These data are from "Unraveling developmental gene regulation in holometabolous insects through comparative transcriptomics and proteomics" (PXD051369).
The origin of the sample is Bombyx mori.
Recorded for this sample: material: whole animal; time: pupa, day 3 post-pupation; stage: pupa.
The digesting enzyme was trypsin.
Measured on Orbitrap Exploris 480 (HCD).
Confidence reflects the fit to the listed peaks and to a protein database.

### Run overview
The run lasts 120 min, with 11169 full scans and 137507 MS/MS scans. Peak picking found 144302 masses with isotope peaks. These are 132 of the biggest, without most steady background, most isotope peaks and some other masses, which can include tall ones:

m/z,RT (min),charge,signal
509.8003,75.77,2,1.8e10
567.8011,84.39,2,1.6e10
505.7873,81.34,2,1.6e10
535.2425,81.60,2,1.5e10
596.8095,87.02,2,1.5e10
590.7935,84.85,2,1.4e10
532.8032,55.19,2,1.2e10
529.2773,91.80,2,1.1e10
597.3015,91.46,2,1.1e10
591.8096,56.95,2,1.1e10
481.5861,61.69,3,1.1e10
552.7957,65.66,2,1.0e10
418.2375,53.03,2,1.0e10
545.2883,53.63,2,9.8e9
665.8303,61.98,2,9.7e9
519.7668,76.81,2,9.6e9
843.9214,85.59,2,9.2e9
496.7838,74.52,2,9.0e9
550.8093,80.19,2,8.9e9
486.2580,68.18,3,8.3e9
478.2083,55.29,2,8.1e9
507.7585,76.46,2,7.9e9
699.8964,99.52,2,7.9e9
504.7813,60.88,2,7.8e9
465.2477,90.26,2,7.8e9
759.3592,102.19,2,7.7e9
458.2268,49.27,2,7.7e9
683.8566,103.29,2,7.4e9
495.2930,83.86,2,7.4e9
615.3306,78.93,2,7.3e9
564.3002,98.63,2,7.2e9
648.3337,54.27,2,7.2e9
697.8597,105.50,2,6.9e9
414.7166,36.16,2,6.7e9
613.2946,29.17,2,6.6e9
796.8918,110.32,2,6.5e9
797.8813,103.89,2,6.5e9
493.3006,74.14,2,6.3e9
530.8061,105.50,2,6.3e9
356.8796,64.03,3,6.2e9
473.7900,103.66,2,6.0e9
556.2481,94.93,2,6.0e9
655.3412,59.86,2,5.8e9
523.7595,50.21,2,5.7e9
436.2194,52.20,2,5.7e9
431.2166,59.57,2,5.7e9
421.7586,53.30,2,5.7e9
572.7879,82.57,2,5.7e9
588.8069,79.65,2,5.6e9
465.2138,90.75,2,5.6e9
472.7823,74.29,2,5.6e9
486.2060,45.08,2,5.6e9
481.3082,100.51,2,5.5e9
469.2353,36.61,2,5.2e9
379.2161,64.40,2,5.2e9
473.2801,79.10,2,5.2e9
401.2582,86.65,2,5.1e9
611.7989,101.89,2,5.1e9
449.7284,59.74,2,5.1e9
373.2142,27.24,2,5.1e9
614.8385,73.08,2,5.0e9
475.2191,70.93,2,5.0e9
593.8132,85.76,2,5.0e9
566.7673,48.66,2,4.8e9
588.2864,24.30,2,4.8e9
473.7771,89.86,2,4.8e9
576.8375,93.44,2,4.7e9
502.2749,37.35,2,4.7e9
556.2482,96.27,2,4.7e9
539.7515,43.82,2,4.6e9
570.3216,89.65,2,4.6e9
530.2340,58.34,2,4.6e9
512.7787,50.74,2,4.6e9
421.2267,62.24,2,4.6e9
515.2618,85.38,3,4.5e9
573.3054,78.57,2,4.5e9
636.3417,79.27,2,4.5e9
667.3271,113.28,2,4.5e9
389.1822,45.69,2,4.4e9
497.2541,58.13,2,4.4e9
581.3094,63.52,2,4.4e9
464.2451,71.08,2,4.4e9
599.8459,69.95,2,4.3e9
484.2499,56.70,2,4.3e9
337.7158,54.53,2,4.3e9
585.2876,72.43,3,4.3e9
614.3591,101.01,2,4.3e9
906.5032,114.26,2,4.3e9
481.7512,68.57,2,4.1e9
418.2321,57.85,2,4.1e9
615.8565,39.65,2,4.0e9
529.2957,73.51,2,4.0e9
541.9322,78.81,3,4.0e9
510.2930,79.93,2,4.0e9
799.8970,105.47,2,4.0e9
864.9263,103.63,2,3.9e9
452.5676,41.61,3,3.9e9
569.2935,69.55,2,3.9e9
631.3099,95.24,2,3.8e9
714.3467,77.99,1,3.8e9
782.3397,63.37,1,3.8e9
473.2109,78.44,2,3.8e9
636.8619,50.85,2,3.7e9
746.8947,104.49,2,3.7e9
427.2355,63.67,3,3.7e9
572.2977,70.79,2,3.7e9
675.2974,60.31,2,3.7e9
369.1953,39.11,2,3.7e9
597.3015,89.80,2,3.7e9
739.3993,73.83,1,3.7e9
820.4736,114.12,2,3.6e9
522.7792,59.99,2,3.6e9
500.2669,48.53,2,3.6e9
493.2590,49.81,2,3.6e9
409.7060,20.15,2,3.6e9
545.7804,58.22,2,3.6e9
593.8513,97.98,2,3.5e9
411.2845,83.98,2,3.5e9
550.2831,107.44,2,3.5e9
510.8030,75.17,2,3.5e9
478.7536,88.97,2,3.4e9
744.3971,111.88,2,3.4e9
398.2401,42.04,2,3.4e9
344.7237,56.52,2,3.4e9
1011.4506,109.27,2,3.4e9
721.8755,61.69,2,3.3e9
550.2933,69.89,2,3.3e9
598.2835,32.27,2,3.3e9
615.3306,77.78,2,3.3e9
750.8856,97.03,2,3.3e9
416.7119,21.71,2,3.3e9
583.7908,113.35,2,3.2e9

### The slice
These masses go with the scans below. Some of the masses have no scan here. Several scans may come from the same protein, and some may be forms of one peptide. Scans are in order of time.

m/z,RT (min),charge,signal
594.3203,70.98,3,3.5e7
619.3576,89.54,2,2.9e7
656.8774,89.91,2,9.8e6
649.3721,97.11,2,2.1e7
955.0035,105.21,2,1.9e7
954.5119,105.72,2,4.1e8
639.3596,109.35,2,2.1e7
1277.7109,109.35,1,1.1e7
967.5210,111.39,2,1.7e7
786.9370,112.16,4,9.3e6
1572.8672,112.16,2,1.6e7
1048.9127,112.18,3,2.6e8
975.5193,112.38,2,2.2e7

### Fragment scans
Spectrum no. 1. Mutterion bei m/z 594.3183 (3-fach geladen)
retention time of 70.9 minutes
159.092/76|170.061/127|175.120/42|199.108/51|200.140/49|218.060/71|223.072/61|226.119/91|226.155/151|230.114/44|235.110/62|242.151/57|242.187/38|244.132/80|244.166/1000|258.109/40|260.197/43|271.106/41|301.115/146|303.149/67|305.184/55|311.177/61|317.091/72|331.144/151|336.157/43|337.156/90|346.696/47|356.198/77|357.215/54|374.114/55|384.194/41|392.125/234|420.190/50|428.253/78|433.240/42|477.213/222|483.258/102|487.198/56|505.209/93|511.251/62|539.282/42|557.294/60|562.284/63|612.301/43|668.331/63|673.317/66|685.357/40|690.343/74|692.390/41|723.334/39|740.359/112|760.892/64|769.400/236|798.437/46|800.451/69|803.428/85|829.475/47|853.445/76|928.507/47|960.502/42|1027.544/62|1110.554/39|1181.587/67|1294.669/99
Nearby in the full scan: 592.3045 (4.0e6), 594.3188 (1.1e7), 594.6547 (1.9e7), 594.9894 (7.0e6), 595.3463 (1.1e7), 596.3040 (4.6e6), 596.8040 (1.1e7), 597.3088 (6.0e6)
Annotated peaks: 244.166 (y2 +PK), 800.451 (y7), 928.507 (y8 +Q), 692.390 (y12++), 244.132 (b2 +DK), 511.251 (b5 +D[Dehydrated]GI), 612.301 (b6 +T), 740.359 (b7 +Q), 853.445 (b8 +L), 1110.554 (b10 +QE), 1181.587 (b11 +A), 1294.669 (b12 +L), 769.400 (b14++ +KD), 226.155 (y2-H2O), 226.119 (b2-H2O), 723.334 (b7-NH3), 760.892 (b14-NH3++), 483.258 (a5), 357.215 (internal-LKD), 428.253 (internal-ALKD)
Possible peptides: {"DKD[Dehydrated]GITQLQEALKDPK": "tentative, 45%", "D[Dehydrated]KDGITQLQEALKDPK": "speculative, 35%", "DKDGIT[Dehydrated]QLQEALKDPK": "speculative, 5%"}
The doubt is over which residue is modified.
From: Antichymotrypsin-2 (P80034)

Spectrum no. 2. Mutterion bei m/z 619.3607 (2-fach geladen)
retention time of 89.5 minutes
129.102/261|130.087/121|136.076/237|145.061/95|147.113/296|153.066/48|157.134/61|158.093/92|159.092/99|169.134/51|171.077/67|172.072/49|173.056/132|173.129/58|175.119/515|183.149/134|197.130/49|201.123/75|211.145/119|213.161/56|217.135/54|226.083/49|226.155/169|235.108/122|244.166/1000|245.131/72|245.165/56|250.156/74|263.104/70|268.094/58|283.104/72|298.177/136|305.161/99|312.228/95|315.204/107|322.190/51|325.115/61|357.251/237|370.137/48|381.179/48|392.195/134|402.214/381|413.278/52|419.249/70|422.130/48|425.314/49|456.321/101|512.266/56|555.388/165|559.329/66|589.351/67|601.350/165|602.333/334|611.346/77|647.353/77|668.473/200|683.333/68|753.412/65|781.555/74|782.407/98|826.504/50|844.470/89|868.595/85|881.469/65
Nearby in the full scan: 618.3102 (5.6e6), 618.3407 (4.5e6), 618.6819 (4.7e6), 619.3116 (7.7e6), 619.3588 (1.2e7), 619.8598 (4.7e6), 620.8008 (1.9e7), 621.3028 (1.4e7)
Annotated peaks: 147.113 (y1 +K), 244.166 (y2 +P), 357.251 (y3 +L), 456.321 (y4 +V), 555.388 (y5 +V), 668.473 (y6 +I), 781.555 (y7 +L), 868.595 (y8 +S), 173.056 (b2 +GD), 370.137 (b4 +QS[Dehydrated]), 683.333 (b7 +SLI), 782.407 (b8 +V), 881.469 (b9 +V), 129.102 (y1-H2O), 130.087 (y1-NH3), 226.155 (y2-H2O), 283.104 (b3-H2O), 145.061 (a2), 312.228 (internal-IVV), 413.278 (internal-SLIV), 425.314 (internal-LIVV)
Possible peptides: {"GDQS[Dehydrated]SLIVVLPK": "tentative, 55%", "GD[Dehydrated]QSSLIVVLPK": "speculative, 20%", "GDQSS[Dehydrated]LIVVLPK": "speculative, 5%"}
The doubt is over which residue is modified.
From: Antichymotrypsin-2 (P80034)

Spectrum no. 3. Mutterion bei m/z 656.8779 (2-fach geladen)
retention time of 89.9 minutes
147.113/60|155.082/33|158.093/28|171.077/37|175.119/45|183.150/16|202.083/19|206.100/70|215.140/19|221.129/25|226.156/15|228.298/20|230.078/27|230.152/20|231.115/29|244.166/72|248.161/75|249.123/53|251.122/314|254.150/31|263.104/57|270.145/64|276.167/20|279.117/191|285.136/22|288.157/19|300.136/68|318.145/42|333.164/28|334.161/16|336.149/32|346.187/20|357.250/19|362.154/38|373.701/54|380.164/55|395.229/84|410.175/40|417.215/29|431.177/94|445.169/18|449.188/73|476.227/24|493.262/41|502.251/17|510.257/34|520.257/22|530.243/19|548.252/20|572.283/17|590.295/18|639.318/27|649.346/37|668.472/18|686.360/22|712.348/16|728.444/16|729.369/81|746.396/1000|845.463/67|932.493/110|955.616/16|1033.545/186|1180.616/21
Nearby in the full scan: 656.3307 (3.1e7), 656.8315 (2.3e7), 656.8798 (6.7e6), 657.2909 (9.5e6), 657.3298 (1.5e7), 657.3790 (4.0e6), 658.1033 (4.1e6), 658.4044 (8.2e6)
Annotated peaks: 147.113 (y1 +K), 244.166 (y2 +P), 357.250 (y3 +L), 668.472 (y6 +IVV), 955.616 (y9 +SSL), 230.078 (b2 +[Carbamidomethyl]-GD), 445.169 (b4 +QS), 226.156 (y2-H2O), 202.083 (a2)
Possible peptides: {"[Carbamidomethyl]-GDQSSLIVVLPK": "speculative, 35%"}
From: Antichymotrypsin-2 (P80034), if the peptide is right

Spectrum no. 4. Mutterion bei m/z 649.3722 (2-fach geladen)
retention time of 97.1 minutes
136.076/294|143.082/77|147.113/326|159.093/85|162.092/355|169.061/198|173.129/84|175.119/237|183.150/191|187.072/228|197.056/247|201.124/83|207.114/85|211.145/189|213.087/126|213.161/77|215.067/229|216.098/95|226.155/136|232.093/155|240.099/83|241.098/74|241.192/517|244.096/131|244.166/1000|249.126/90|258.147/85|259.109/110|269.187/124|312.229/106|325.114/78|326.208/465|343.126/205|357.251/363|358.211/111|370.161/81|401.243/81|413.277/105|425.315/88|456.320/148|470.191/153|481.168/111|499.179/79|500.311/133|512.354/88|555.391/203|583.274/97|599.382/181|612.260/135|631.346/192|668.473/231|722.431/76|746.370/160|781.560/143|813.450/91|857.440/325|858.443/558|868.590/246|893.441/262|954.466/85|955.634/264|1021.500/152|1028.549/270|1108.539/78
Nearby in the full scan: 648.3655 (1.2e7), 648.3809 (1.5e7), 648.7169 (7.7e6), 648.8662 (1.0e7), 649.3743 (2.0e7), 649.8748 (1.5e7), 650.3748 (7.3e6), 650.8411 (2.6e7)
Annotated peaks: 147.113 (y1 +K), 244.166 (y2 +P), 357.251 (y3 +L), 456.320 (y4 +V), 555.391 (y5 +V), 668.473 (y6 +I), 781.560 (y7 +L), 868.590 (y8 +S), 215.067 (b2 +[Acetyl]-GD), 343.126 (b3 +Q), 226.155 (y2-H2O), 197.056 (b2-H2O), 325.114 (b3-H2O), 499.179 (b5-H2O), 612.260 (b6-H2O), 187.072 (a2), 312.229 (internal-IVV), 401.243 (internal-SSLI), 413.277 (internal-SLIV), 425.315 (internal-LIVV)
Possible peptides: {"[Acetyl]-GDQSSLIVVLPK": "fair, 80%"}
From: Antichymotrypsin-2 (P80034), if the peptide is right

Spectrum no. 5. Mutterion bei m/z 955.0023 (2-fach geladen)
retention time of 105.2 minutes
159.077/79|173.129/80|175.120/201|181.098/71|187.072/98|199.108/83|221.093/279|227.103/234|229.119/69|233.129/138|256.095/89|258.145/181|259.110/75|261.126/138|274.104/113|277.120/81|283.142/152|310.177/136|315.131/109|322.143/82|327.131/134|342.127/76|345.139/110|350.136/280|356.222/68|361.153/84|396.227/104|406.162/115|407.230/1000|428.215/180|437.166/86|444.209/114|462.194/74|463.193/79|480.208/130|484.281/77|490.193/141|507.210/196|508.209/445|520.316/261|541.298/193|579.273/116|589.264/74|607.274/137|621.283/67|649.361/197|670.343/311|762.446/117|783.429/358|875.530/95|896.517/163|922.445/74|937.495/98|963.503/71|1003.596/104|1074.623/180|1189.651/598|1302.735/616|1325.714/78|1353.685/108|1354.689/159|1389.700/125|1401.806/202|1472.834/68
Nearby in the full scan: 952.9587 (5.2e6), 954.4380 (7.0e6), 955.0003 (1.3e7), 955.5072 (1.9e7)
Annotated peaks: 310.177 (y2 +YK), 407.230 (y3 +P), 520.316 (y4 +I), 649.361 (y5 +E), 762.446 (y6 +I), 875.530 (y7 +L), 1003.596 (y8 +Q), 1074.623 (y9 +A), 1189.651 (y10 +N[Deamidated]), 1302.735 (y11 +L), 1401.806 (y12 +V), 1472.834 (y13 +A), 221.093 (b2 +YG), 350.136 (b3 +E), 437.166 (b4 +S), 508.209 (b5 +A), 607.274 (b6 +V), 1389.700 (b13), 490.193 (b5-H2O), 589.264 (b6-H2O), 322.143 (a3), 480.208 (a5), 159.077 (internal-SA), 187.072 (internal-GE), 229.119 (internal-LN[Deamidated]), 233.129 (internal-PY-CO), 256.095 (internal-GES-H2O), 258.145 (internal-SAV), 261.126 (internal-PY), 274.104 (internal-GES), 315.131 (internal-N[Deamidated]AQ), 345.139 (internal-GESA), 356.222 (internal-LIE), 428.215 (internal-LN[Deamidated]AQ), 484.281 (internal-QLIE)
Possible peptides: {"YGESAVLN[Deamidated]AQLIEIPYK": "firm, 99%"}
From: Antichymotrypsin-2 (P80034)

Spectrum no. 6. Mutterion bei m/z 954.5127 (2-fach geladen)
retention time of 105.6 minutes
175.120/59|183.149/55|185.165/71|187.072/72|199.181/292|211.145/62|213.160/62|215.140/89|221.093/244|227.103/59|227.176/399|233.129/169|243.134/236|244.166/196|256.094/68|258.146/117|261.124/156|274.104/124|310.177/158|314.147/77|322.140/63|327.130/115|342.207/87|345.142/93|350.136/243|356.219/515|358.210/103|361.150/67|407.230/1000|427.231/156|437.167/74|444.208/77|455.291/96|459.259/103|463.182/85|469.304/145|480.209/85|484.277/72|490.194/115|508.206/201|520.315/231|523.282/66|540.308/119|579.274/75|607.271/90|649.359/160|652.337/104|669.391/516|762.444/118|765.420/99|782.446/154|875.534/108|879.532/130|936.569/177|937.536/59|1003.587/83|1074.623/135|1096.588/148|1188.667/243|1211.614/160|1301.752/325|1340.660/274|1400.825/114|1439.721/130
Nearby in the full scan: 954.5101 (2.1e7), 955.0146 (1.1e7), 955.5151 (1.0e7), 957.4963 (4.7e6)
Compared with scan 5, the neutral mass is about 0.98 Da lighter. Recurring here: that scan's y2, y3, y4, y5, y6, y7, y8 and y9. Moved by the same mass: that scan's y10 to 1188.667, y11 to 1301.752, y12 to 1400.825.
Annotated peaks: 310.177 (y2 +YK), 407.230 (y3 +P), 520.315 (y4 +I), 649.359 (y5 +E), 762.444 (y6 +I), 875.534 (y7 +L), 1003.587 (y8 +Q), 1074.623 (y9 +A), 1188.667 (y10 +N), 1301.752 (y11 +L), 1400.825 (y12 +V), 221.093 (b2 +YG), 350.136 (b3 +E), 437.167 (b4 +S), 508.206 (b5 +A), 607.271 (b6 +V), 490.194 (b5-H2O), 322.140 (a3), 480.209 (a5), 256.094 (internal-GES-H2O), 258.146 (internal-SAV), 274.104 (internal-GES), 314.147 (internal-NAQ), 345.142 (internal-GESA), 356.219 (internal-LIE), 427.231 (internal-LNAQ), 469.304 (internal-LIEI), 484.277 (internal-QLIE)
Possible peptides: {"YGESAVLNAQLIEIPYK": "firm, 99%"}
From: Antichymotrypsin-2 (P80034)

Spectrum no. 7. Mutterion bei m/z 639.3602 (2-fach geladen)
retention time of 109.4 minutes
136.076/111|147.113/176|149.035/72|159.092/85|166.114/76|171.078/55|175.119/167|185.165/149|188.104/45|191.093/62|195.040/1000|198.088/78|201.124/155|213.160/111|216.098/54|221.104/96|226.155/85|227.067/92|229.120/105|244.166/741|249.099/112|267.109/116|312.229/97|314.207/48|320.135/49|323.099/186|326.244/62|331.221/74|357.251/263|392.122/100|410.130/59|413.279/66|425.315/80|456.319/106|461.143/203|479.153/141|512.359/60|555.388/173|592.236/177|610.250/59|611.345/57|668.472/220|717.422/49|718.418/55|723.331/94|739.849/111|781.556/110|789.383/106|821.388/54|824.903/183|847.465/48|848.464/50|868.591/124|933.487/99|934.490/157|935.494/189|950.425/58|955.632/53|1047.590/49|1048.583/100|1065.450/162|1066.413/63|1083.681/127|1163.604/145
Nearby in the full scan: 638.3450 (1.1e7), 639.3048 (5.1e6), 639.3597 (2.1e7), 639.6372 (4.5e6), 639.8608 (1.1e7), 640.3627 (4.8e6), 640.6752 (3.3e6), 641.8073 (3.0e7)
Annotated peaks: 147.113 (y1 +K), 244.166 (y2 +P), 357.251 (y3 +L), 456.319 (y4 +V), 555.388 (y5 +V), 668.472 (y6 +I), 781.556 (y7 +L), 868.591 (y8 +S), 955.632 (y9 +S), 1083.681 (y10 +Q), 195.040 (b2 +GD[Cation:Na]), 323.099 (b3 +Q), 410.130 (b4 +S), 610.250 (b6 +SL), 723.331 (b7 +I), 226.155 (y2-H2O), 392.122 (b4-H2O), 479.153 (b5-H2O), 592.236 (b6-H2O), 185.165 (internal-IV-CO), 188.104 (internal-QS-CO), 198.088 (internal-QS-H2O), 201.124 (internal-SL), 213.160 (internal-IV), 216.098 (internal-QS), 312.229 (internal-IVV), 314.207 (internal-SLI), 326.244 (internal-LIV), 413.279 (internal-SLIV), 425.315 (internal-LIVV)
Possible peptides: {"GDQSSLIVVLPK and a sodium ion in place of a proton (+21.982 Da), position not fixed by the fragments": "good, 90%"}
From: Antichymotrypsin-2 (P80034)

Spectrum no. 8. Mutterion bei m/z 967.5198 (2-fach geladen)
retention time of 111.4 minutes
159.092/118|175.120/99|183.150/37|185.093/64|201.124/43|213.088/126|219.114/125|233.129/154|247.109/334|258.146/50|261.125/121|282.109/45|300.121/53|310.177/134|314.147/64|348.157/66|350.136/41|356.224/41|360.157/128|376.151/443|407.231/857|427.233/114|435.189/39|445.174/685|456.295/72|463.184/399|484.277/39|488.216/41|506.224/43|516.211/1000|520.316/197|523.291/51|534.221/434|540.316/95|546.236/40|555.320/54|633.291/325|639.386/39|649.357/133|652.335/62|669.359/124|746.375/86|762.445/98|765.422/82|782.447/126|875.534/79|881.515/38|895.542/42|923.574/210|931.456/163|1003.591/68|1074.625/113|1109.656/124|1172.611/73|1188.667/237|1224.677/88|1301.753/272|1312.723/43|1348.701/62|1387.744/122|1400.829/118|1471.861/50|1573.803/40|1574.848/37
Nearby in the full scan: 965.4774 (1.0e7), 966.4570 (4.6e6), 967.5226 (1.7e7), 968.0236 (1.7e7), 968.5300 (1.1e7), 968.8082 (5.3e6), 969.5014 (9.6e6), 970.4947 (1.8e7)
Compared with scan 6, this peptide measures about 26.01 Da heavier. Shared peaks include scan 6's y5, y6, y7, y8, y9, y10, y11 and y12. Moved by the same mass: scan 6's b2 to 247.109, b3 to 376.151, b4 to 463.184, b5 to 534.221, b6 to 633.291.
Annotated peaks: 310.177 (y2 +YK), 407.231 (y3 +P), 520.316 (y4 +I), 649.357 (y5 +E), 762.445 (y6 +I), 875.534 (y7 +L), 1003.591 (y8 +Q), 1074.625 (y9 +A), 1188.667 (y10 +N), 1301.753 (y11 +L), 1400.829 (y12 +V), 1471.861 (y13 +A), 247.109 (b2 +[Delta:H(2)C(2)]-YG), 376.151 (b3 +E), 463.184 (b4 +S), 534.221 (b5 +A), 633.291 (b6 +V), 746.375 (b7 +L), 931.456 (b9 +NA), 445.174 (b4-H2O), 516.211 (b5-H2O), 219.114 (a2), 348.157 (a3), 435.189 (a4), 506.224 (a5), 233.129 (internal-PY-CO), 258.146 (internal-SAV), 261.125 (internal-PY), 314.147 (internal-NAQ), 427.233 (internal-LNAQ), 484.277 (internal-QLIE)
Possible peptides: {"[Delta:H(2)C(2)]-YGESAVLNAQLIEIPYK": "good, 90%"}
From: Antichymotrypsin-2 (P80034)

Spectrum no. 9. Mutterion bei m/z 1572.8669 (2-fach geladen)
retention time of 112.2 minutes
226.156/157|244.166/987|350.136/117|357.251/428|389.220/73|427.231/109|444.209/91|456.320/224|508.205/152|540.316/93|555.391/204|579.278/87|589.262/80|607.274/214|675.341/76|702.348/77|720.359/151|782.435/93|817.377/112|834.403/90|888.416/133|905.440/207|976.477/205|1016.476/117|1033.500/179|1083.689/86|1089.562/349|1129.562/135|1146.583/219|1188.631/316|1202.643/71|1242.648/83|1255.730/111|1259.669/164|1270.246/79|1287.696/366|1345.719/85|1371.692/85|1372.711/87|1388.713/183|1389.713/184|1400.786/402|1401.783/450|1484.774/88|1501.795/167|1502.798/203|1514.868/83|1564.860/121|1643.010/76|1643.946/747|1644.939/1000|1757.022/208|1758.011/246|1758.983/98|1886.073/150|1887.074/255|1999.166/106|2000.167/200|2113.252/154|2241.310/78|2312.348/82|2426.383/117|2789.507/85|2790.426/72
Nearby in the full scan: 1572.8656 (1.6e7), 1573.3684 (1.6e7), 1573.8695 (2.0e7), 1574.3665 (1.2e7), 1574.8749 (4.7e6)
Compared with scan 6, this peptide measures about 1236.71 Da heavier. Recurring here: that scan's b3, b5 and b6. Moved by the same mass: scan 6's y3 to 1643.946 (y15 here), y4 to 1757.022 (y16 here), y5 to 1886.073 (y17 here), y6 to 1999.166 (y18 here).
Annotated peaks: 244.166 (y2 +PK), 357.251 (y3 +L), 456.320 (y4 +V), 555.391 (y5 +V), 1083.689 (y10), 1255.730 (y12 +GD), 1643.946 (y15 +PYK), 1757.022 (y16 +I), 1886.073 (y17 +E), 1999.166 (y18 +I), 350.136 (b3 +YGE), 508.205 (b5 +SA), 607.274 (b6 +V), 720.359 (b7 +L), 834.403 (b8 +N), 905.440 (b9 +A), 1033.500 (b10 +Q), 1146.583 (b11 +L), 1259.669 (b12 +I), 1388.713 (b13 +E), 1501.795 (b14 +I), 226.156 (y2-H2O), 589.262 (b6-H2O), 702.348 (b7-H2O), 817.377 (b8-NH3), 888.416 (b9-NH3), 1016.476 (b10-NH3), 1129.562 (b11-NH3), 1242.648 (b12-NH3), 1371.692 (b13-NH3), 1484.774 (b14-NH3), 579.278 (a6), 389.220 (internal-PYK), 427.231 (internal-LNAQ), 1389.713 (b13 M+1), 1502.798 (b14 M+1), 1644.939 (y15 M+1), 1758.011 (y16 M+1), 1887.074 (y17 M+1), 2000.167 (y18 M+1)
Possible peptides: {"YGESAVLNAQLIEIPYKGDQSSLIVVLPK": "firm, 99%"}
From: Antichymotrypsin-2 (P80034)

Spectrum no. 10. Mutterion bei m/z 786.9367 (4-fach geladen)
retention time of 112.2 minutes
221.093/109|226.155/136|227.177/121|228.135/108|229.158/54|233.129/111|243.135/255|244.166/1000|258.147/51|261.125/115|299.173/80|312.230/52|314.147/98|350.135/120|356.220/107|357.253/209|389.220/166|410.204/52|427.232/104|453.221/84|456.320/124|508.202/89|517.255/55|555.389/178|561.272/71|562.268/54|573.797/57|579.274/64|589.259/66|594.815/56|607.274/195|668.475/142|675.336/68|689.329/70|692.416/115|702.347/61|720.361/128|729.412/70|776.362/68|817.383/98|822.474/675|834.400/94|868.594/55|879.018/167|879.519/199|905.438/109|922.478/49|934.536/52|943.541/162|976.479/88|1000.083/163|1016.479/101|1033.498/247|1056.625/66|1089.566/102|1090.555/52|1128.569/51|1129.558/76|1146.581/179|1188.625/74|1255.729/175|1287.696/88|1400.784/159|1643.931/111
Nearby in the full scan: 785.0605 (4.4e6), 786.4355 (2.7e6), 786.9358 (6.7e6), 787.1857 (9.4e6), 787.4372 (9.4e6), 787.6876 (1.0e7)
The same neutral mass as scan 9, at another charge and at about the same time. Shared peaks include that scan's b10, b11, y2, y3, y4, y5, y12 and y15.
Annotated peaks: 244.166 (y2 +PK), 357.253 (y3 +L), 456.320 (y4 +V), 555.389 (y5 +V), 668.475 (y6 +I), 868.594 (y8 +SL), 1255.729 (y12), 692.416 (y13++ +K), 1643.931 (y15 +PY), 822.474 (y15++), 879.018 (y16++ +I), 943.541 (y17++ +E), 1000.083 (y18++ +I), 1056.625 (y19++ +L), 221.093 (b2 +YG), 350.135 (b3 +E), 508.202 (b5 +SA), 607.274 (b6 +V), 720.361 (b7 +L), 834.400 (b8 +N), 905.438 (b9 +A), 1033.498 (b10 +Q), 1146.581 (b11 +L), 226.155 (y2-H2O), 934.536 (y17-H2O++), 589.259 (b6-H2O), 702.347 (b7-H2O), 817.383 (b8-NH3), 1016.479 (b10-NH3), 1128.569 (b11-H2O), 1129.558 (b11-NH3), 227.177 (internal-LI), 228.135 (internal-LN), 233.129 (internal-PY-CO), 243.135 (internal-IE), 258.147 (internal-SAV), 261.125 (internal-PY), 299.173 (internal-LNA), 312.230 (internal-IVV), 314.147 (internal-NAQ), 356.220 (internal-LIE), 389.220 (internal-PYK), 427.232 (internal-LNAQ), 561.272 (internal-PYKGD), 689.329 (internal-PYKGDQ), 879.519 (y16++ M+1)
Possible peptides: {"YGESAVLNAQLIEIPYKGDQSSLIVVLPK": "firm, 99%"}
From: Antichymotrypsin-2 (P80034)

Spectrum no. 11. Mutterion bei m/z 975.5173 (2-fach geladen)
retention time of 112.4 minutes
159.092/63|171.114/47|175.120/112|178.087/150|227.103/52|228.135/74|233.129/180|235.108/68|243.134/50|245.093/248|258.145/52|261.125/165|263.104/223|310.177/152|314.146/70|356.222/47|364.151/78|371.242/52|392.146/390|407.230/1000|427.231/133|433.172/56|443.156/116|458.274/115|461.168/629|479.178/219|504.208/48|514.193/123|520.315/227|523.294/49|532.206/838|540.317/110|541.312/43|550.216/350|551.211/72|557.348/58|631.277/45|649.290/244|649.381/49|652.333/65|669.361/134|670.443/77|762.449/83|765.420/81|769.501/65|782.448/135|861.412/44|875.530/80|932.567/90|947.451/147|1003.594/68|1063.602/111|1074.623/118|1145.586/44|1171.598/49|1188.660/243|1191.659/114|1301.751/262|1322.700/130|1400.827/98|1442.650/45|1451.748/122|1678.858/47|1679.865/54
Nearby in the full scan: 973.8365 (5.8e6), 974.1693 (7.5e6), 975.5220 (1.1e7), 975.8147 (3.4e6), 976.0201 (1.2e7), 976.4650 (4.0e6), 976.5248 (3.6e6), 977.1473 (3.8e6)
Against scan 6, the neutral mass is about 42.01 Da heavier. Shared peaks include that scan's y4, y6, y7, y8, y9, y10, y11 and y12. Shifted by that mass: that scan's b2 to 263.104, b3 to 392.146, b4 to 479.178, b5 to 550.216, b6 to 649.290.
Annotated peaks: 310.177 (y2 +YK), 407.230 (y3 +P), 520.315 (y4 +I), 762.449 (y6 +IE), 875.530 (y7 +L), 1003.594 (y8 +Q), 1074.623 (y9 +A), 1188.660 (y10 +N), 1301.751 (y11 +L), 1400.827 (y12 +V), 263.104 (b2 +[Acetyl]-YG), 392.146 (b3 +E), 479.178 (b4 +S), 550.216 (b5 +A), 649.290 (b6 +V), 947.451 (b9 +LNA), 245.093 (b2-H2O), 461.168 (b4-H2O), 532.206 (b5-H2O), 631.277 (b6-H2O), 178.087 (a1), 235.108 (a2), 364.151 (a3), 171.114 (internal-AV), 228.135 (internal-LN), 233.129 (internal-PY-CO), 243.134 (internal-IE), 258.145 (internal-SAV), 261.125 (internal-PY), 314.146 (internal-NAQ), 356.222 (internal-LIE), 427.231 (internal-LNAQ)
Possible peptides: {"[Acetyl]-YGESAVLNAQLIEIPYK": "good, 90%"}
From: Antichymotrypsin-2 (P80034)

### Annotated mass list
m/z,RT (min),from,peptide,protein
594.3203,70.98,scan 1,DKD[Dehydrated]GITQLQEALKDPK (site uncertain),Antichymotrypsin-2 (P80034)
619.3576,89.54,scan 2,GDQS[Dehydrated]SLIVVLPK (site uncertain),Antichymotrypsin-2 (P80034)
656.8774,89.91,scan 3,[Carbamidomethyl]-GDQSSLIVVLPK (only a guess),"Antichymotrypsin-2 (P80034), if the peptide is right"
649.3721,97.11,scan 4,[Acetyl]-GDQSSLIVVLPK (uncertain),"Antichymotrypsin-2 (P80034), if the peptide is right"
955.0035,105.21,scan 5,YGESAVLN[Deamidated]AQLIEIPYK,Antichymotrypsin-2 (P80034)
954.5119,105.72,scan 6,YGESAVLNAQLIEIPYK,Antichymotrypsin-2 (P80034)
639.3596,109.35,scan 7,GDQSSLIVVLPK + a sodium ion in place of a proton (+21.982 Da) (site open),Antichymotrypsin-2 (P80034)
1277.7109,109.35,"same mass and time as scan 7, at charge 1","GDQSSLIVVLPK plus a sodium ion in place of a proton (+21.982 Da), site not determined",Antichymotrypsin-2 (P80034)
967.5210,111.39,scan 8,[Delta:H(2)C(2)]-YGESAVLNAQLIEIPYK,Antichymotrypsin-2 (P80034)
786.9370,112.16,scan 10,YGESAVLNAQLIEIPYKGDQSSLIVVLPK,Antichymotrypsin-2 (P80034)
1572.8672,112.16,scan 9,YGESAVLNAQLIEIPYKGDQSSLIVVLPK,Antichymotrypsin-2 (P80034)
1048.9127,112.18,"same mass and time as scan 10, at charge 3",YGESAVLNAQLIEIPYKGDQSSLIVVLPK,Antichymotrypsin-2 (P80034)
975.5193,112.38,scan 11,[Acetyl]-YGESAVLNAQLIEIPYK,Antichymotrypsin-2 (P80034)

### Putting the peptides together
- Scans 1, 2, 5, 6, 7, 8, 9, 10 and 11: 4 peptides of Antichymotrypsin-2 (P80034). These scans cover residues 209-253 of its 375 residues. Scans 3 and 4 may belong here too.